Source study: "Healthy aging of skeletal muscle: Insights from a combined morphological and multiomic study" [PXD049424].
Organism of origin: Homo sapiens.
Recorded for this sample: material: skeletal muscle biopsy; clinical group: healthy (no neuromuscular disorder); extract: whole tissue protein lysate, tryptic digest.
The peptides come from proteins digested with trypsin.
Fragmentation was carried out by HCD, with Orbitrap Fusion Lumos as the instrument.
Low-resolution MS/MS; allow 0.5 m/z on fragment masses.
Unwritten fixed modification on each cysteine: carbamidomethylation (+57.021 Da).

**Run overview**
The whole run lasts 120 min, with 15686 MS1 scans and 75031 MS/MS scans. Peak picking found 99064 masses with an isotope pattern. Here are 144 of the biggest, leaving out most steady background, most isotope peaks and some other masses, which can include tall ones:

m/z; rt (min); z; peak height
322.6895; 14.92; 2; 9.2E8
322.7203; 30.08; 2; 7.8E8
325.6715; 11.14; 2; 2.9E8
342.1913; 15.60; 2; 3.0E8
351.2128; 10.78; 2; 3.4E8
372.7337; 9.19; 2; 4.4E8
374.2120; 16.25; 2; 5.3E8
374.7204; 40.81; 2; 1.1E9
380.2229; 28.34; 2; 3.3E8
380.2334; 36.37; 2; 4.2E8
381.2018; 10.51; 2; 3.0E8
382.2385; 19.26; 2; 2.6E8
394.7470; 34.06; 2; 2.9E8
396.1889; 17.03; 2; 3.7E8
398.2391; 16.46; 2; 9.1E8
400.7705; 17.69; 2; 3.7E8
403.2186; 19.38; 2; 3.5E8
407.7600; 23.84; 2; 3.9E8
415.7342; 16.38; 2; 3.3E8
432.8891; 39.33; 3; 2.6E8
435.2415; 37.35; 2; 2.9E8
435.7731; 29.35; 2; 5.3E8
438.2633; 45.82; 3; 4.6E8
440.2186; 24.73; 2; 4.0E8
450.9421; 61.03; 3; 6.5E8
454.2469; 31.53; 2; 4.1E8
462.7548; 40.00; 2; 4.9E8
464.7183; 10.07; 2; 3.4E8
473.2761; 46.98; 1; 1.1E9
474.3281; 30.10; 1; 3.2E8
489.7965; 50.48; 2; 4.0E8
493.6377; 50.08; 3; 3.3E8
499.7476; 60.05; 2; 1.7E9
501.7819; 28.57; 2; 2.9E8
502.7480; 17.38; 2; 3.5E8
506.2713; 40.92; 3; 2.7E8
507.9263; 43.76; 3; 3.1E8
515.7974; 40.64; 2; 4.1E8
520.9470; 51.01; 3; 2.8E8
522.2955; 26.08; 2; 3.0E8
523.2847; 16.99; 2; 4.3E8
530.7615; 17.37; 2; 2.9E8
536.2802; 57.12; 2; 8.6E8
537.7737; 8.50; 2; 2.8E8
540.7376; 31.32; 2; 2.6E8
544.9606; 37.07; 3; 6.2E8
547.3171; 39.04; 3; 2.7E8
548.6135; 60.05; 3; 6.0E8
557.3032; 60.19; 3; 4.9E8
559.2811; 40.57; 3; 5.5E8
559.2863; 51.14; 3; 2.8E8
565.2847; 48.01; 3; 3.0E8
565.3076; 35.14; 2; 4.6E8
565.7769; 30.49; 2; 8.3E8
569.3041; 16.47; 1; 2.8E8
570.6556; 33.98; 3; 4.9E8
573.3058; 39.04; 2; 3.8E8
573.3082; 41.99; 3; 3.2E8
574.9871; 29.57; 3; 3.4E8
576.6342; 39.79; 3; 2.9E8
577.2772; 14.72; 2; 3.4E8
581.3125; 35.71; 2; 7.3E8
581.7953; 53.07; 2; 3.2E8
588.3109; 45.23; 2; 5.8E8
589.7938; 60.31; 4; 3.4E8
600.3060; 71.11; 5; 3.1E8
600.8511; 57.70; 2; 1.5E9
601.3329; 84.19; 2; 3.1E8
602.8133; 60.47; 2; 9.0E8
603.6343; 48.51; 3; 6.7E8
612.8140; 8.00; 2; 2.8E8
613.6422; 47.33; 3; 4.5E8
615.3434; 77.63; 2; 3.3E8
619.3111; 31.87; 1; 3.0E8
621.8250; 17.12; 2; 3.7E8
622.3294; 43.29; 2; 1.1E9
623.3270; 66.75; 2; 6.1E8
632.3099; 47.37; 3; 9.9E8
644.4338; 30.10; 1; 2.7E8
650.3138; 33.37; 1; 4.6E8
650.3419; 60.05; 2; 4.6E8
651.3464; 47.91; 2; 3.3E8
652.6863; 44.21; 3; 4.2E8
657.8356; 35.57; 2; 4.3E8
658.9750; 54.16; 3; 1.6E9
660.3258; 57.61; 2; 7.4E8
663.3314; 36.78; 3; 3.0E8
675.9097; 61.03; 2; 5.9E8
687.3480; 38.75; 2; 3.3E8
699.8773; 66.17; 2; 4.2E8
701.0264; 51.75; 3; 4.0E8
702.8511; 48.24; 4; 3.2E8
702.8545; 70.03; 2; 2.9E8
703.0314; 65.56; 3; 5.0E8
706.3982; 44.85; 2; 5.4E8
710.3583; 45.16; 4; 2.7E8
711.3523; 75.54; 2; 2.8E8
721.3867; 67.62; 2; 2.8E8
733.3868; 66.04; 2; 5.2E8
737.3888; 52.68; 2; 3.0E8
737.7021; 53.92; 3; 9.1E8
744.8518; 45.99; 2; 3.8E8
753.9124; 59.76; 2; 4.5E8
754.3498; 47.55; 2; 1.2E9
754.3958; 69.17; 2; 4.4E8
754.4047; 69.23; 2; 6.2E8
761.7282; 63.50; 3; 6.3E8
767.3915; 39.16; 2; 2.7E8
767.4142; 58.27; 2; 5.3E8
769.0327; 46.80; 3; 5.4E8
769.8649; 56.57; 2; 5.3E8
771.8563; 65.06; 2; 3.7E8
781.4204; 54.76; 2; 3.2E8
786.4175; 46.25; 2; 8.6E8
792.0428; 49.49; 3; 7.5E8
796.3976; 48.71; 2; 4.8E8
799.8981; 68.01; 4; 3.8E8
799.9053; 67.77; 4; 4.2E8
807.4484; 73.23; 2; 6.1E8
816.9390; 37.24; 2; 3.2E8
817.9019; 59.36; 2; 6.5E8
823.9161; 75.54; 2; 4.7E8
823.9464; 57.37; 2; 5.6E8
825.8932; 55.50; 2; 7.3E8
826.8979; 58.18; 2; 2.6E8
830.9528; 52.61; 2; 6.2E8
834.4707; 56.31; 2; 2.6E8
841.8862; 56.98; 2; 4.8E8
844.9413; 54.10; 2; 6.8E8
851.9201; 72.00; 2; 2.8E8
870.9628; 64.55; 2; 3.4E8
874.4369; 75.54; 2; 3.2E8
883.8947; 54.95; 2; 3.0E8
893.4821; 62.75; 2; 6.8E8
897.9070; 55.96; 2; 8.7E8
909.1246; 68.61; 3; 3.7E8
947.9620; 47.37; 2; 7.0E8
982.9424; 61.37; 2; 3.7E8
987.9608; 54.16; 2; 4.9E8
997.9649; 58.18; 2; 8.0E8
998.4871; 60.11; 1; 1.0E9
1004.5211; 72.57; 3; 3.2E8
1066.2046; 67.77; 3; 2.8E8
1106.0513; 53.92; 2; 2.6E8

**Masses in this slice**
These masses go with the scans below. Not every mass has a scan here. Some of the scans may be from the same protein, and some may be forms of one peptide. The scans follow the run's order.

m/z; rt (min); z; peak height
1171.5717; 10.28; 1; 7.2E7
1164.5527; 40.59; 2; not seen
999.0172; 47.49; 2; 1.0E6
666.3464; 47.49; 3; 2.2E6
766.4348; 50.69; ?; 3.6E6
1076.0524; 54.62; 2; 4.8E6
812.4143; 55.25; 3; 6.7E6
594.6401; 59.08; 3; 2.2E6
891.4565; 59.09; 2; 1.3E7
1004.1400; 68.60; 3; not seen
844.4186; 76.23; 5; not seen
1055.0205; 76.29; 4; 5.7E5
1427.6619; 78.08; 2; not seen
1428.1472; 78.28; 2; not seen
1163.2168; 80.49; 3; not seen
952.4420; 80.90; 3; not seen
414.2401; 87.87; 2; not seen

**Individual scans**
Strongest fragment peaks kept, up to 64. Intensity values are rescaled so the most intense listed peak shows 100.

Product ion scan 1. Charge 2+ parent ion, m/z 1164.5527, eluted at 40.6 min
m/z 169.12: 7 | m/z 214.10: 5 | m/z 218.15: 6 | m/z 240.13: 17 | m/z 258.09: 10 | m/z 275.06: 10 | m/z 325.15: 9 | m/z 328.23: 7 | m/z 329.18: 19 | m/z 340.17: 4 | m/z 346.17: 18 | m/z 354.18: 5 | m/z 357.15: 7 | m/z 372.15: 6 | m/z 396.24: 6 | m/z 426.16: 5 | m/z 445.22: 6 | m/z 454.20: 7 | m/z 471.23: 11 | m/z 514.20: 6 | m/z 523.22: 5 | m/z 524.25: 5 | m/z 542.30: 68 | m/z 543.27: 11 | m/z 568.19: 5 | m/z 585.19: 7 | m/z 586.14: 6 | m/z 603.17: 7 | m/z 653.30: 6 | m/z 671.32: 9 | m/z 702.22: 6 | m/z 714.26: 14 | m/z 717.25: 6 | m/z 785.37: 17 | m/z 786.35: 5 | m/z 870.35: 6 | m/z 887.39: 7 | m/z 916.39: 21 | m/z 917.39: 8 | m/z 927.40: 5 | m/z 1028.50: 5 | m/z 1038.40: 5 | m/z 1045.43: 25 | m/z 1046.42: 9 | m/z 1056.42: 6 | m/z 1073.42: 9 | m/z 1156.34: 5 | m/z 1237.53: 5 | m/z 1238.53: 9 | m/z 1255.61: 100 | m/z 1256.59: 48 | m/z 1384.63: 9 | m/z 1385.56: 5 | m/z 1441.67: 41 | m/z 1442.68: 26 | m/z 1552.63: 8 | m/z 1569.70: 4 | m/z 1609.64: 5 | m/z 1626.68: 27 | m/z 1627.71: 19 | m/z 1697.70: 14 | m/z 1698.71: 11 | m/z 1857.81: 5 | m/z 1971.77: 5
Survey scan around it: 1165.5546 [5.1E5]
Proposed peptide: VSAVNCAGQGEPIEMNEPVQAK
Confidence: confident
Other possibilities: -
Protein: Titin (TTN, Q8WZ42)
Ion assignments: 1255.61 = y11 | 542.30 = y5 | 1256.59 = y11+i | 1441.67 = y13 | 1626.68 = y15 | 1442.68 = y13+i | 1045.43 = y9 | 916.39 = y8 | 1627.71 = y15+i | 329.18 = a4 or y3-NH3 | 346.17 = y3 | 240.13 = b3-H2O | 785.37 = y7 | 1697.70 = y16 | 543.27 = y5+i | 471.23 = b5 | 1698.71 = y16+i | 258.09 = b3 | 1046.42 = y9+i | 1073.42 = b11 | 671.32 = y6 | 1238.53 = y11-NH3 | 1384.63 = y12 | 917.39 = y8+i | 1552.63 = y14-NH3 | 887.39 = b9 | 454.20 = b5-NH3 | 357.15 = b4 | 169.12 = b2-H2O | 603.17 = a6 | 328.23 = y3-H2O | 445.22 = y4 | 218.15 = y2 | 653.30 = y6-H2O | 702.22 = b7 | 870.35 = b9-NH3 | 1056.42 = b11-NH3 | 1971.77 = y18 | 1385.56 = y12+i | 1237.53 = y11-H2O | 1857.81 = y17 | 1028.50 = y9-NH3 | 927.40 = b10-NH3 | 1609.64 = y15-NH3 | 786.35 = y7+i | 340.17 = b4-NH3 | 1569.70 = y14

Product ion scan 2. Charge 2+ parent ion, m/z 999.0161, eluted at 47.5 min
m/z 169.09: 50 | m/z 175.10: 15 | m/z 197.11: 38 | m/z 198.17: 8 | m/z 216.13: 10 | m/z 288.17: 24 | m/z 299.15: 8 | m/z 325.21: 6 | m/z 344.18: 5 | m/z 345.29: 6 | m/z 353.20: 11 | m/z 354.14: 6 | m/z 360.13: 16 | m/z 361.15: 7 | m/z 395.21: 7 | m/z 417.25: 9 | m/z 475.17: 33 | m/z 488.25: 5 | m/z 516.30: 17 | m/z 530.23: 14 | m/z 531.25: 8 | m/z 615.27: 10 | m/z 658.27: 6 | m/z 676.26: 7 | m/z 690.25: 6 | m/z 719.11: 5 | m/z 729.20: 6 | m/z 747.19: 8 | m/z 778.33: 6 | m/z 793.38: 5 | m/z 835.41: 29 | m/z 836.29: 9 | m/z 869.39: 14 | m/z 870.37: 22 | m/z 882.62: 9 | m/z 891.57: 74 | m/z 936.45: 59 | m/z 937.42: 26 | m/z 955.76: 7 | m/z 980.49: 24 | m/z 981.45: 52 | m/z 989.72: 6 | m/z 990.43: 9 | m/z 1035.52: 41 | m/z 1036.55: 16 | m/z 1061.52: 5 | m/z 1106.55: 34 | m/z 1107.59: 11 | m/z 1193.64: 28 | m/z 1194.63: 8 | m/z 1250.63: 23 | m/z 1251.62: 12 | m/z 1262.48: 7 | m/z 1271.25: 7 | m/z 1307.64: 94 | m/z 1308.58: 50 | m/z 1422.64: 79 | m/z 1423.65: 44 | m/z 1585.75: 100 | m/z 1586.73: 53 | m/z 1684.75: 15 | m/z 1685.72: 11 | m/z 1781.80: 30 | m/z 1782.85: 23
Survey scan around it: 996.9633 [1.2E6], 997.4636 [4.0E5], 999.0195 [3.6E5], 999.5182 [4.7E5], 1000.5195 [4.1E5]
Proposed peptide: SKPVYDGGSAVTGYVVEIR
Confidence: confident
Other possibilities: -
Protein: Titin (TTN, Q8WZ42)
Ion assignments: 1585.75 = y15 | 1307.64 = y13 | 1422.64 = y14 | 891.57 = y17^2 | 936.45 = y8 | 1586.73 = y15+i | 1308.58 = y13+i | 1423.65 = y14+i | 1035.52 = y9 | 1106.55 = y10 | 1781.80 = y17 | 835.41 = y7 | 1193.64 = y11 | 937.42 = y8+i | 288.17 = y2 | 1250.63 = y12 | 1782.85 = y17+i | 516.30 = y4 | 1036.55 = y9+i | 1684.75 = y16 | 175.10 = y1 | 1251.62 = y12+i | 1685.72 = y16+i | 1107.59 = y10+i | 615.27 = y5 | 216.13 = b2 | 836.29 = y7+i | 882.62 = y17-H2O^2 | 417.25 = y3 | 1194.63 = y11+i | 747.19 = b7 | 395.21 = b4-NH3 | 955.76 = y18^2 | 690.25 = b6 | 778.33 = y6 | 729.20 = b7-H2O | 793.38 = y15^2 | 1061.52 = b11

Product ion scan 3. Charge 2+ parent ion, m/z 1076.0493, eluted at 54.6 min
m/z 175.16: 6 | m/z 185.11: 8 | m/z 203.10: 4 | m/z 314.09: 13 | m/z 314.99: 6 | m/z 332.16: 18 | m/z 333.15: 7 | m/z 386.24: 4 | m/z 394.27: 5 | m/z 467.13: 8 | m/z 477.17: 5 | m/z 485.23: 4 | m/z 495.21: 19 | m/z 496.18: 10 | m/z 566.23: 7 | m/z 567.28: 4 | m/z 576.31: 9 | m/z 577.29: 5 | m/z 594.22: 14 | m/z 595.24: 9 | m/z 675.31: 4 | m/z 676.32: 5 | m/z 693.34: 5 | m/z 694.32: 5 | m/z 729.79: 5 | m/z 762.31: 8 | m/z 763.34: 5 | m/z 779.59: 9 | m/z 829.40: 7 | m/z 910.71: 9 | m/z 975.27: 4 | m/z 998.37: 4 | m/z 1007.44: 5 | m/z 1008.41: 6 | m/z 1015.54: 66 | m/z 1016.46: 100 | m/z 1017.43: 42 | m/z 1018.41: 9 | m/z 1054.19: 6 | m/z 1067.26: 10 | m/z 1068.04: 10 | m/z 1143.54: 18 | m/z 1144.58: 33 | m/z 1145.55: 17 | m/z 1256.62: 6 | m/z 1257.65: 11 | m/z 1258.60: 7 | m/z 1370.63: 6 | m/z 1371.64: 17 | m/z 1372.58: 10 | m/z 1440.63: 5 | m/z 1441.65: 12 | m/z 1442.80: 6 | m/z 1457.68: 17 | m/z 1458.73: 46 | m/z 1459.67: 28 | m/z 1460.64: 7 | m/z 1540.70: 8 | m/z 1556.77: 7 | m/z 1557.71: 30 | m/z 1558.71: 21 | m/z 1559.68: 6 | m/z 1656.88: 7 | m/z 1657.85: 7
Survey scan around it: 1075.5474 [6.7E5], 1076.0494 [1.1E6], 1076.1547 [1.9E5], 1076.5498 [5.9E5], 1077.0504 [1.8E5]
Proposed peptide: TTEYVVSNLKPGVN(deam)YYFR
Confidence: tentative
Other possibilities: TTEYVVSN(deam)LKPGVNYYFR (doubtful)
These differ only in where the modification sits.
Protein: Titin (TTN, Q8WZ42), if the peptide is right
Ion assignments under the best match: 1016.46 = y8 | 1458.73 = y12 | 1017.43 = y8+i | 1144.58 = y9 | 1557.71 = y13 | 1459.67 = y12+i | 1558.71 = y13+i | 495.21 = b4 | 332.16 = b3 | 1371.64 = y11 | 1145.55 = y9+i | 594.22 = b5 | 314.09 = b3-H2O | 1441.65 = y12-NH3 | 1257.65 = y10 | 1372.58 = y11+i | 1067.26 = precursor-H2O^2 | 910.71 = y15^2 | 576.31 = b5-H2O | 779.59 = y13^2 | 467.13 = a4 | 1540.70 = y13-NH3 | 185.11 = b2-H2O | 762.31 = b7-H2O | 566.23 = a5 | 1656.88 = y14 | 1258.60 = y10+i | 1657.85 = y14+i | 1442.80 = y12-NH3+i | 1370.63 = b13-H2O | 693.34 = b6 | 729.79 = y12^2 | 1440.63 = y12-H2O | 1007.44 = b9 | 676.32 = b6-NH3 | 477.17 = b4-H2O | 203.10 = b2 | 485.23 = y3 | 675.31 = b6-H2O | 998.37 = y8-H2O

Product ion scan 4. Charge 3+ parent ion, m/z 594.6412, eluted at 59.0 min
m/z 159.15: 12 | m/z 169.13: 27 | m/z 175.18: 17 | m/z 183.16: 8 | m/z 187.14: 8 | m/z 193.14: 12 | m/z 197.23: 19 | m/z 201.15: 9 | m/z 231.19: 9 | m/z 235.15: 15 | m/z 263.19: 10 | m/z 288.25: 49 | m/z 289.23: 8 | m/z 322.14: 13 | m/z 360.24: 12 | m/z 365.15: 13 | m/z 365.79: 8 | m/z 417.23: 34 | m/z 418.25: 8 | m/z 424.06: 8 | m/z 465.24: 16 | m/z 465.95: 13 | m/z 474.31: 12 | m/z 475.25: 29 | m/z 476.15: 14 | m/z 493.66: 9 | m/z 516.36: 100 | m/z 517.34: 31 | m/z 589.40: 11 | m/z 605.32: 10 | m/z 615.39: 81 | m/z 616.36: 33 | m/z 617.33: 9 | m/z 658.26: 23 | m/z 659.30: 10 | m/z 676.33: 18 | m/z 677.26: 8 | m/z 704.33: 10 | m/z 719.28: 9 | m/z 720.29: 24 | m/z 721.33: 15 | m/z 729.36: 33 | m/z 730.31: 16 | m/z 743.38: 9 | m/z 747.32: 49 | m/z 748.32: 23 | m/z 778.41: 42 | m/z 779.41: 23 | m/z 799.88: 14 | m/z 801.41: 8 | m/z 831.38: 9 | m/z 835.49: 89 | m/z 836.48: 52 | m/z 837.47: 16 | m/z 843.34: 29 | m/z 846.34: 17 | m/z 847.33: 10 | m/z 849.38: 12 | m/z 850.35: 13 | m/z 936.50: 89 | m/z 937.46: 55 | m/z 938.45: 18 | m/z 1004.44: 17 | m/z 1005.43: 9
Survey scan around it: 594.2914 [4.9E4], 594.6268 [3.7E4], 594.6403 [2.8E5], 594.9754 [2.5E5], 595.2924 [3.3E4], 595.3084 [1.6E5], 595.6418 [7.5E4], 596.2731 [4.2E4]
Compared with scan 2, this peptide measures about 215.12 Da lighter. Recurring here: scan 2's y1, y2, y3, y4, y5, y6, y7 and y8. Moved by the same mass: scan 2's b6 to 475.25 (b4 here), b11 to 846.34 (b9 here).
Proposed peptide: PVYDGGSAVTGYVVEIR
Confidence: confident
Other possibilities: -
Protein: Titin (TTN, Q8WZ42)
Ion assignments: 516.36 = y4 | 835.49 = y7 | 936.50 = y8 | 615.39 = y5 | 937.46 = y8+i | 836.48 = y7+i | 288.25 = y2 | 747.32 = b8 | 778.41 = y6 | 417.23 = y3 | 729.36 = b8-H2O | 616.36 = y5+i | 517.34 = y4+i | 475.25 = b4 | 169.13 = a2 | 748.32 = b8+i | 658.26 = b7-H2O | 779.41 = y6+i | 197.23 = b2 | 676.33 = b7 | 1004.44 = b11 | 846.34 = b9 | 175.18 = y1 | 465.24 = b10-H2O^2 | 730.31 = b8-H2O+i | 365.15 = b8-H2O^2 | 474.31 = b10^2 | 360.24 = b3 | 659.30 = b7-H2O+i | 847.33 = b9+i | 1005.43 = b11+i | 418.25 = y3+i | 424.06 = b9^2 | 677.26 = b7+i

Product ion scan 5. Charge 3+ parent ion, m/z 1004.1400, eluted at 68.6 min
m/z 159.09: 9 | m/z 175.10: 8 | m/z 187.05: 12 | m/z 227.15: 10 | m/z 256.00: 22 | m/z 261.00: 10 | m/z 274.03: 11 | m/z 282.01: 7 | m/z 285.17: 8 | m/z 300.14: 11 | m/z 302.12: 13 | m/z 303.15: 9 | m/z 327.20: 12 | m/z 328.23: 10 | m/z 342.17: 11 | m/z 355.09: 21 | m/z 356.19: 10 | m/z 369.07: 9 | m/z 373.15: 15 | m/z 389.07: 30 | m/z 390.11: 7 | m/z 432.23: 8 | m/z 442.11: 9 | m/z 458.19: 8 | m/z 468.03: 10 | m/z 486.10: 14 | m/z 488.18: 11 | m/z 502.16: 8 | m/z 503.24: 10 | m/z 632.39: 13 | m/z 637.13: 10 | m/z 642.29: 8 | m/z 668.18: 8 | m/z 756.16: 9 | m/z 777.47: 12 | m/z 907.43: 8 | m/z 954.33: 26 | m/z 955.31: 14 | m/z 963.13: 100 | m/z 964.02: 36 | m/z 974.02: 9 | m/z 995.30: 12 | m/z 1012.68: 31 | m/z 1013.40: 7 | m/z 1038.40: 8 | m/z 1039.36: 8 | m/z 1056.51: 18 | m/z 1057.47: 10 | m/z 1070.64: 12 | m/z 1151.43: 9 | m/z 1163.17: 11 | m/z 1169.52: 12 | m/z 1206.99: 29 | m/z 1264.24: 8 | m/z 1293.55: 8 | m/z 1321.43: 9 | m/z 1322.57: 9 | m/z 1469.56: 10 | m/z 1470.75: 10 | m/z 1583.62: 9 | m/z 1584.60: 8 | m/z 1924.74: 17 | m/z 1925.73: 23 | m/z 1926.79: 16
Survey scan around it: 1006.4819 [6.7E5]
Proposed peptide: ADSVILSWDVPEDNGGGEITCYSIEKR
Confidence: confident
Other possibilities: -
Protein: Titin (TTN, Q8WZ42)
Ion assignments: 963.13 = y17^2 | 1012.68 = y18^2 | 1206.99 = y21^2 | 1925.73 = y17+i | 256.00 = b3-H2O | 355.09 = b4-H2O | 1056.51 = y8 | 1924.74 = y17 | 373.15 = b4 | 486.10 = b5 | 632.39 = y5 | 777.47 = y6-H2O | 187.05 = b2 | 1169.52 = y9 | 274.03 = b3 | 300.14 = b6^2 | 1163.17 = y20^2 | 1057.47 = y8+i | 468.03 = b5-H2O | 1469.56 = y13 | 1583.62 = y14 | 159.09 = imm W | 1151.43 = y9-H2O | 458.19 = a5 | 175.10 = y1 | 1584.60 = y14+i | 285.17 = y2-H2O | 432.23 = y3 | 668.18 = b7-H2O | 1039.36 = y8-NH3 | 642.29 = y17^3 | 1038.40 = y8-H2O

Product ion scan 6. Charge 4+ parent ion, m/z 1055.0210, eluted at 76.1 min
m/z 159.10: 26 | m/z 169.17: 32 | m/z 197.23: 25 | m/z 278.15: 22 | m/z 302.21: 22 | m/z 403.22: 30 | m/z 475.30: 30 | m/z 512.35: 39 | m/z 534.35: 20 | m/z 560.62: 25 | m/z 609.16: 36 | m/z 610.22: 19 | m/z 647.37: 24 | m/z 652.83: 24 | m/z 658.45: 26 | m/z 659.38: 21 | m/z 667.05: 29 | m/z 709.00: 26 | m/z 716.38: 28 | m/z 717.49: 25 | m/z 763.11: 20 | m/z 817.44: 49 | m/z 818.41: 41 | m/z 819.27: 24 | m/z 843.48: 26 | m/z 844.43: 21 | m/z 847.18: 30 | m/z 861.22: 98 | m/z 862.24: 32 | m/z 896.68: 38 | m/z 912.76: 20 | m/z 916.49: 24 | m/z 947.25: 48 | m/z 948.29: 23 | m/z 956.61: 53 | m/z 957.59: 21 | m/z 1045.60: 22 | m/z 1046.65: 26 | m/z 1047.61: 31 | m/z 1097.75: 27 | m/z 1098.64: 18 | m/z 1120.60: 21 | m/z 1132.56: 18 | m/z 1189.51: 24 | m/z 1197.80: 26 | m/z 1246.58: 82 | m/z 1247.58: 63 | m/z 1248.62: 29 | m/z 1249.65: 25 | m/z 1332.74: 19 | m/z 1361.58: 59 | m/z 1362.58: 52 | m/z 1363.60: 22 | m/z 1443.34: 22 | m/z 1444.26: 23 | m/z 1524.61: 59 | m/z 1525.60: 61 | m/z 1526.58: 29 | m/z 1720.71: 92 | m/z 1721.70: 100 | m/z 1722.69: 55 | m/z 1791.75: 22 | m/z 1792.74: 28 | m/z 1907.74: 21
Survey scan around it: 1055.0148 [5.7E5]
Proposed peptide: IPGPPGKPVIYNVTSDGMSLTWDAPVYDGGSEVTGFHVEK
Confidence: confident
Other possibilities: -
Protein: Titin (TTN, Q8WZ42)
Ion assignments: 1721.70 = y16+i | 1720.71 = y16 | 1246.58 = y12 | 1247.58 = y12+i | 1525.60 = y14+i | 1361.58 = y13 | 1524.61 = y14 | 956.61 = b10 | 1362.58 = y13+i | 817.44 = y7 | 512.35 = y4 | 896.68 = y17^2 | 847.18 = b17^2 | 667.05 = b13^2 | 1792.74 = y17+i | 716.38 = y6 | 1097.75 = y20^2 | 159.10 = imm W | 1197.80 = y22^2 | 843.48 = b9 | 560.62 = b11^2 | 1189.51 = y11 | 647.37 = b7 | 916.49 = y8 | 1443.34 = y27^2 | 1045.60 = y9 | 1791.75 = y17 | 659.38 = y5 | 957.59 = b10+i | 763.11 = y14^2 | 912.76 = b18^2 | 1332.74 = b13 | 1132.56 = y10

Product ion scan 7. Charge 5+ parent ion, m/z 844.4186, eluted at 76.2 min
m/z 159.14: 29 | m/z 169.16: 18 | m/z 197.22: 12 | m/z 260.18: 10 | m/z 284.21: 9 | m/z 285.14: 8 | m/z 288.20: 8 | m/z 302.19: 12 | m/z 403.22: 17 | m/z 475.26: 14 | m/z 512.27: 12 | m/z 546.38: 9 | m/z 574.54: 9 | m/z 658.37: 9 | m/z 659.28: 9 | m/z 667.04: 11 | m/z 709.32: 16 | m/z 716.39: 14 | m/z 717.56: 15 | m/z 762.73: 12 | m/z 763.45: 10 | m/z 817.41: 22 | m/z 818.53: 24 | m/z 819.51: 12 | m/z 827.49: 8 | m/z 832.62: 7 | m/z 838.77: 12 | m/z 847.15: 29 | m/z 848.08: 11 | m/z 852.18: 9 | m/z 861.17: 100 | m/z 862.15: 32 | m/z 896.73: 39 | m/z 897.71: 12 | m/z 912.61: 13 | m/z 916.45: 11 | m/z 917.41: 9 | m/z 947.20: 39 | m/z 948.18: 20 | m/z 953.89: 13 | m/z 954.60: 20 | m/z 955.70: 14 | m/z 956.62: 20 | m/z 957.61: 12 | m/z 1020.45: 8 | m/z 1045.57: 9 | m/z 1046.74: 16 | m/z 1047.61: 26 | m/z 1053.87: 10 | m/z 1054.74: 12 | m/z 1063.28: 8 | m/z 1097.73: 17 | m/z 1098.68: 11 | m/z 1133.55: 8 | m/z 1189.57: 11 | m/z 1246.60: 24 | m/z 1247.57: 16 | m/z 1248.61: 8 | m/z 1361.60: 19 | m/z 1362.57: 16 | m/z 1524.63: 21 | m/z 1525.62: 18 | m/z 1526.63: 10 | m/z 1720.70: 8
Proposed peptide: IPGPPGKPVIYNVTSDGMSLTWDAPVYDGGSEVTGFHVEK picked at isotope +1
Confidence: confident
Other possibilities: -
Protein: Titin (TTN, Q8WZ42)
Ion assignments: 861.17 = y16^2 | 896.73 = y17^2 | 947.20 = b19-H2O^2 | 847.15 = b17^2 | 159.14 = imm W | 818.53 = b16^2 | 1246.60 = y12 | 817.41 = y7 | 1524.63 = y14 | 956.62 = b10 | 1361.60 = y13 | 1525.62 = y14+i | 1097.73 = y20^2 | 1247.57 = y12+i | 1362.57 = y13+i | 717.56 = b14^2 | 716.39 = y6 | 953.89 = y18^2 | 912.61 = b18^2 | 957.61 = b10+i | 512.27 = y4 | 916.45 = y8 | 1189.57 = y11 | 667.04 = b13^2 | 260.18 = b6^2 | 659.28 = y5 | 1045.57 = y9 | 1720.70 = y16 | 1063.28 = b21^2

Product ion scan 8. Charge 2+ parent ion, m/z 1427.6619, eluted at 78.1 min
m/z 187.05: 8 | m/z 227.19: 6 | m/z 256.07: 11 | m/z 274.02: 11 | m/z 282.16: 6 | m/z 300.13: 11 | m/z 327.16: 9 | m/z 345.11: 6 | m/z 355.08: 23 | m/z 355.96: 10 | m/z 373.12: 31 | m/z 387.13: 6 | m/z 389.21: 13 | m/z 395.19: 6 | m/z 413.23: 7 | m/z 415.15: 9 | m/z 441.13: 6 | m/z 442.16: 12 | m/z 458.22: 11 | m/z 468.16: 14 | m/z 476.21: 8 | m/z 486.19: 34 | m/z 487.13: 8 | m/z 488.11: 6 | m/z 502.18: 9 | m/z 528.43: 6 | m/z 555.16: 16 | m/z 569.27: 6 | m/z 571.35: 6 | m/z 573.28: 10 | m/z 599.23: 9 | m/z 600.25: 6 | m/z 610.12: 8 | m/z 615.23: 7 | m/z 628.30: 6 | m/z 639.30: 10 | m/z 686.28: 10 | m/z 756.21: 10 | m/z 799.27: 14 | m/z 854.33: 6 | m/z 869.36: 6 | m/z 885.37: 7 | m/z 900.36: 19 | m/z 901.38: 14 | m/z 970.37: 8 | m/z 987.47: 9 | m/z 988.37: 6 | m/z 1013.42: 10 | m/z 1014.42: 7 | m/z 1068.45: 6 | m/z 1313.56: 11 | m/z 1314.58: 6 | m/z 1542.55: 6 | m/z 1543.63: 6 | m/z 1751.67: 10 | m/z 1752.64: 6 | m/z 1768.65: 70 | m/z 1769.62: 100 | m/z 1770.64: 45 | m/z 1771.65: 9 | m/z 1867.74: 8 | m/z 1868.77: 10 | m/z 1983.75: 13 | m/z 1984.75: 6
Against scan 5, the neutral mass is about 156.09 Da lighter. Shared peaks include that scan's b2, b3, b4 and b5. Moved by the same mass: that scan's y5 to 476.21 (y4 here), y8 to 900.36 (y7 here), y9 to 1013.42 (y8 here), y13 to 1313.56 (y12 here), y17 to 1768.65 (y16 here).
Proposed peptide: ADSVILSWDVPEDNGGGEITCYSIEK
Confidence: confident
Other possibilities: -
Protein: Titin (TTN, Q8WZ42)
Ion assignments: 1768.65 = y16 | 486.19 = b5 | 373.12 = b4 | 355.08 = b4-H2O | 900.36 = y7 | 799.27 = y6 | 901.38 = y7+i | 468.16 = b5-H2O | 389.21 = y3 | 458.22 = a5 or y4-H2O | 1313.56 = y12 | 274.02 = b3 | 256.07 = b3-H2O | 1868.77 = y17+i | 1751.67 = y16-NH3 | 686.28 = b7 | 639.30 = y5 | 1013.42 = y8 | 987.47 = b9 | 599.23 = b6 | 970.37 = b9-NH3 | 1867.74 = y17 | 187.05 = b2 | 476.21 = y4 | 487.13 = b5+i | 1014.42 = y8+i | 1542.55 = y14 | 1068.45 = b10-H2O | 1314.58 = y12+i | 854.33 = b8-H2O | 1752.64 = y16-NH3+i | 988.37 = b9+i | 571.35 = a6 | 1543.63 = y14+i | 345.11 = a4

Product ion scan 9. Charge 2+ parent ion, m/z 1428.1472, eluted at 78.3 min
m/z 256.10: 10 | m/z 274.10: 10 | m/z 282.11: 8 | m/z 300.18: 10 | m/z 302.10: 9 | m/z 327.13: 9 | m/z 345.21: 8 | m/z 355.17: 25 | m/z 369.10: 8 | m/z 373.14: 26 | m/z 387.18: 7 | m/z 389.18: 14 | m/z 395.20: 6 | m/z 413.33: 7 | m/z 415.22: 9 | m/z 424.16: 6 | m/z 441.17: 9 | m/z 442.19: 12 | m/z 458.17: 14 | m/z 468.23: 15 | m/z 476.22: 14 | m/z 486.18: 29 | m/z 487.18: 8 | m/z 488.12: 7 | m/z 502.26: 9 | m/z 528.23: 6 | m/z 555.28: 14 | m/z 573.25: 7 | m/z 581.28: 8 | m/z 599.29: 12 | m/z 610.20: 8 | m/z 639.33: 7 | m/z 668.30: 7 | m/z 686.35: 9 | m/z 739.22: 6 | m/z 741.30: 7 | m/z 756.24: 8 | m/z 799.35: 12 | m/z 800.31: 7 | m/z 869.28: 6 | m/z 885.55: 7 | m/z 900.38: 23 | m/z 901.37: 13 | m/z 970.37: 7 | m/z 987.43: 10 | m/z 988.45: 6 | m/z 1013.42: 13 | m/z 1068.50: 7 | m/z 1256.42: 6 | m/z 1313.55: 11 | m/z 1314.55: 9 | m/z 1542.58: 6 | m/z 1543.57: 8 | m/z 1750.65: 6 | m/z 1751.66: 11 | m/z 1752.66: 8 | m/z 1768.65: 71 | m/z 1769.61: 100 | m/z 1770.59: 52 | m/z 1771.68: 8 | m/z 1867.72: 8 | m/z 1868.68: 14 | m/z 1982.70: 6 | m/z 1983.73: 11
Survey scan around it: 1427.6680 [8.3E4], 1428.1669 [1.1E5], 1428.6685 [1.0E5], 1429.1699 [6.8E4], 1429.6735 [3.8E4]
Relative to scan 8, this peptide measures about 0.97 Da heavier. Recurring here: that scan's b9, y3, y4, y5, y6, y7, y8 and y12.
Proposed peptide: ADSVILSWDVPEDN(deam)GGGEITCYSIEK
Confidence: fairly confident
Other possibilities: -
Protein: Titin (TTN, Q8WZ42)
Ion assignments: 1769.61 = y16 | 1770.59 = y16+i | 486.18 = b5 | 373.14 = b4 | 355.17 = b4-H2O | 900.38 = y7 | 468.23 = b5-H2O | 476.22 = y4 | 458.17 = a5 or y4-H2O | 389.18 = y3 | 1868.68 = y17 | 901.37 = y7+i | 1013.42 = y8 | 599.29 = b6 | 799.35 = y6 | 1313.55 = y12 | 1751.66 = y16-H2O | 1983.73 = y18 | 256.10 = b3-H2O | 274.10 = b3 | 987.43 = b9 | 1314.55 = y12+i | 686.35 = b7 | 1543.57 = y14 | 581.28 = b6-H2O | 345.21 = a4 | 487.18 = b5+i | 885.55 = y16^2 | 970.37 = b9-NH3 | 800.31 = y6+i | 639.33 = y5 | 1068.50 = b10-H2O | 668.30 = b7-H2O | 988.45 = b9+i | 1542.58 = b14 | 1256.42 = y11

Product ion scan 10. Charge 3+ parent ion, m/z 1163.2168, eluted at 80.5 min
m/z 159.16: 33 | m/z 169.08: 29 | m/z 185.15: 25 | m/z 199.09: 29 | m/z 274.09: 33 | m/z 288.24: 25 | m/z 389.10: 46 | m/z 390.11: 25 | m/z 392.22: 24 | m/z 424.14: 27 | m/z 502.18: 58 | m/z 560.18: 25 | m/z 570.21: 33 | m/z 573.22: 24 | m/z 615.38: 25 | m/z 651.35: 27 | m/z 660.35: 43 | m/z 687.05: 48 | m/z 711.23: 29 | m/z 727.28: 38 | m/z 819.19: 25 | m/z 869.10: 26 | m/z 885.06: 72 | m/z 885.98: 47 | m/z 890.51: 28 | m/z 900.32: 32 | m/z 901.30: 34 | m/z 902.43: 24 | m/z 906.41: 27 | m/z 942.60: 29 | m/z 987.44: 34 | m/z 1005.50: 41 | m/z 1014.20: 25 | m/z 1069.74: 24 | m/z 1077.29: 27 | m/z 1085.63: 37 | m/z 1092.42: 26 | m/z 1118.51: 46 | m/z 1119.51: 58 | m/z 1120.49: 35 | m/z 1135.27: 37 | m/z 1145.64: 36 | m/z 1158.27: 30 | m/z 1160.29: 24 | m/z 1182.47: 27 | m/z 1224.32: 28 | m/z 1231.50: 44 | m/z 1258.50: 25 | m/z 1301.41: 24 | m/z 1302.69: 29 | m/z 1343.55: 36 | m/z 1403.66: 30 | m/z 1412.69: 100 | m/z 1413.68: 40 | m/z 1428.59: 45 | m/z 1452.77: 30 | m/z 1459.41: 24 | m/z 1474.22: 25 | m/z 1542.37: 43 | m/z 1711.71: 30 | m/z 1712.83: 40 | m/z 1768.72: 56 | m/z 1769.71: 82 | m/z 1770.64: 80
Proposed peptide: FDEIKADSVILSWDVPEDNGGGEITCYSIEK picked at isotope +1
Confidence: tentative
Other possibilities: FDEIKADSVILSWDVPEDN(deam)GGGEITCYSIEK (doubtful)
The 1 Da shift has two readings: isotope or deamidation.
Protein: Titin (TTN, Q8WZ42), if the peptide is right
Ion assignments under the best match: 885.06 = y16^2 | 1768.72 = y16 | 389.10 = y3 | 1118.51 = b10 | 1231.50 = b11 | 1542.37 = y14 | 1005.50 = b9 | 987.44 = b9-H2O | 159.16 = imm W | 900.32 = y7 | 1182.47 = y10-NH3 | 906.41 = b8 | 615.38 = b5-H2O | 560.18 = b10^2 | 819.19 = b7 | 392.22 = b3

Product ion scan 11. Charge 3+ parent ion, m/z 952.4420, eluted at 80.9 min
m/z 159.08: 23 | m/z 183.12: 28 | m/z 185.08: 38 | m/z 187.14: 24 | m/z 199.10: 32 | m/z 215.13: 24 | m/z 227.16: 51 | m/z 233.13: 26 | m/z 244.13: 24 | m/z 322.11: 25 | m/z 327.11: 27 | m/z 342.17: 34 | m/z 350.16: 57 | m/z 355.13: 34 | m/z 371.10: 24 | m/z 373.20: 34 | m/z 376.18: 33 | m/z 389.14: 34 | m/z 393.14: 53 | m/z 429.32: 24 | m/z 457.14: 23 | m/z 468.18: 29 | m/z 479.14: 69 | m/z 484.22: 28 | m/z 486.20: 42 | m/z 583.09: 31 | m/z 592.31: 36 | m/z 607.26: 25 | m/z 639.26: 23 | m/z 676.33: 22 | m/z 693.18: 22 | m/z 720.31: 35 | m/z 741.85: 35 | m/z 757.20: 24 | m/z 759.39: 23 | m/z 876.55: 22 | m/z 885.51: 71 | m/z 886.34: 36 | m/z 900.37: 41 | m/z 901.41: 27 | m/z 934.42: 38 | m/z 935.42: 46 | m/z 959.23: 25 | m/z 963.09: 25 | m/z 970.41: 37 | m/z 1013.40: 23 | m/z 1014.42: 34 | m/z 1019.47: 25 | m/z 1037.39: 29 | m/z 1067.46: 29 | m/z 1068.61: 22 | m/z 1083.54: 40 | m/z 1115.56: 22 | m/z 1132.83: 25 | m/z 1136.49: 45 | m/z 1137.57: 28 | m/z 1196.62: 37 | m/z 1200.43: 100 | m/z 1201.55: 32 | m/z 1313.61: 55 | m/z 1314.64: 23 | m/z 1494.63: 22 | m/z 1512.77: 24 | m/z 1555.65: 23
Proposed peptide: ADSVILSWDVPEDNGGGEITCYSIEK picked at isotope +1
Confidence: tentative
Other possibilities: ADSVILSWDVPEDN(deam)GGGEITCYSIEK (doubtful)
The 1 Da shift has two readings: isotope or deamidation.
Protein: Titin (TTN, Q8WZ42), if the peptide is right
Ion assignments under the best match: 1313.61 = y12 | 486.20 = b5 | 900.37 = y7 | 934.42 = y17^2 | 373.20 = b4 | 355.13 = b4-H2O | 389.14 = y3 | 468.18 = b5-H2O | 901.41 = y7+i | 1019.47 = b20-H2O^2 | 371.10 = y3-H2O | 187.14 = b2 or b4^2 | 159.08 = imm W | 639.26 = y5 | 1314.64 = y12+i | 1013.40 = y8

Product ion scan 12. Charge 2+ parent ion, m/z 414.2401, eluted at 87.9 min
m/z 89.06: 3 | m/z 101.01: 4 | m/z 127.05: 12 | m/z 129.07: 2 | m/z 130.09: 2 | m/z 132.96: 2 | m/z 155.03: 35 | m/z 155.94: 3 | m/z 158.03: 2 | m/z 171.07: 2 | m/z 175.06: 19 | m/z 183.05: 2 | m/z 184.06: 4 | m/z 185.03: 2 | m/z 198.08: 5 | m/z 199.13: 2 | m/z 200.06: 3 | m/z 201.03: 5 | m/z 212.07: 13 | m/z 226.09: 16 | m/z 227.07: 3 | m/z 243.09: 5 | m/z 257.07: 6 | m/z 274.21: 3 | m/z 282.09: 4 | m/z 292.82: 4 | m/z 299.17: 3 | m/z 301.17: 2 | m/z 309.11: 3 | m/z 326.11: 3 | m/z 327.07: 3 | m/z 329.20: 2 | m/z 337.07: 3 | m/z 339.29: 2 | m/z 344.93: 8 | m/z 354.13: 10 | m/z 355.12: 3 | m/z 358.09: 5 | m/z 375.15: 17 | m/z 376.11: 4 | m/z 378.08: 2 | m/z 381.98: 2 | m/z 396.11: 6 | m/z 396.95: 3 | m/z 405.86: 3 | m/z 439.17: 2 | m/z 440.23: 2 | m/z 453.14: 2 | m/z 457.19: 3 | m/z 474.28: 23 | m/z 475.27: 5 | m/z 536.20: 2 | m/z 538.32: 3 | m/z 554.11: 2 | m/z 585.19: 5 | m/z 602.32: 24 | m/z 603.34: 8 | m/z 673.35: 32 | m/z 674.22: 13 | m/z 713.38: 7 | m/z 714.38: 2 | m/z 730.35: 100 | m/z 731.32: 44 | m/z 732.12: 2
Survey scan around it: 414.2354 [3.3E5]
Proposed peptide: PGAQVTVR
Confidence: confident
Other possibilities: -
Protein: Titin (TTN, Q8WZ42)
Ion assignments: 730.35 = y7 | 731.32 = y7+i | 155.03 = b2 | 673.35 = y6 | 602.32 = y5 | 474.28 = y4 | 175.06 = y1 | 375.15 = y3 | 226.09 = b3 | 674.22 = y6+i | 127.05 = a2 | 354.13 = b4 | 603.34 = y5+i | 713.38 = y7-NH3 | 257.07 = y2-NH3 | 198.08 = a3 | 475.27 = y4+i | 376.11 = y3+i | 274.21 = y2 | 457.19 = y4-NH3 | 355.12 = b4+i | 326.11 = a4 | 714.38 = y7-NH3+i | 453.14 = b5 | 536.20 = b6-H2O

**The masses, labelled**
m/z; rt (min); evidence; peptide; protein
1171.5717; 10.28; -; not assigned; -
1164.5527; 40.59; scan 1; VSAVNCAGQGEPIEMNEPVQAK; TTN
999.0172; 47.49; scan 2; SKPVYDGGSAVTGYVVEIR; TTN
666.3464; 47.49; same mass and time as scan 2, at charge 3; SKPVYDGGSAVTGYVVEIR; TTN
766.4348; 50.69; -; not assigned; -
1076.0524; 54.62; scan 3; TTEYVVSNLKPGVN(deam)YYFR (uncertain); TTN, if the peptide is right
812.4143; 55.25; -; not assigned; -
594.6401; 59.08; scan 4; PVYDGGSAVTGYVVEIR; TTN
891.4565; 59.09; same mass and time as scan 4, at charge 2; PVYDGGSAVTGYVVEIR; TTN
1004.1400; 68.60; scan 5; ADSVILSWDVPEDNGGGEITCYSIEKR; TTN
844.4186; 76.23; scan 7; IPGPPGKPVIYNVTSDGMSLTWDAPVYDGGSEVTGFHVEK picked at isotope +1; TTN
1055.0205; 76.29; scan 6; IPGPPGKPVIYNVTSDGMSLTWDAPVYDGGSEVTGFHVEK; TTN
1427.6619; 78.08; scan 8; ADSVILSWDVPEDNGGGEITCYSIEK; TTN
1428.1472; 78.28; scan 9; ADSVILSWDVPEDN(deam)GGGEITCYSIEK; TTN
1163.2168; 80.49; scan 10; FDEIKADSVILSWDVPEDNGGGEITCYSIEK picked at isotope +1 (uncertain); TTN, if the peptide is right
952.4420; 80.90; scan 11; ADSVILSWDVPEDNGGGEITCYSIEK picked at isotope +1 (uncertain); TTN, if the peptide is right
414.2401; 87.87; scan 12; PGAQVTVR; TTN

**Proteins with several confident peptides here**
- Scans 1, 2, 4, 5, 6, 7, 8, 9 and 12: 7 peptides of Titin (TTN, Q8WZ42). These scans cover residues 28115-28133, 28169-28190, 28496-28503, 28598-28624 and 28683-28722 of its 34350 residues. Scans 3, 10 and 11 may belong here too.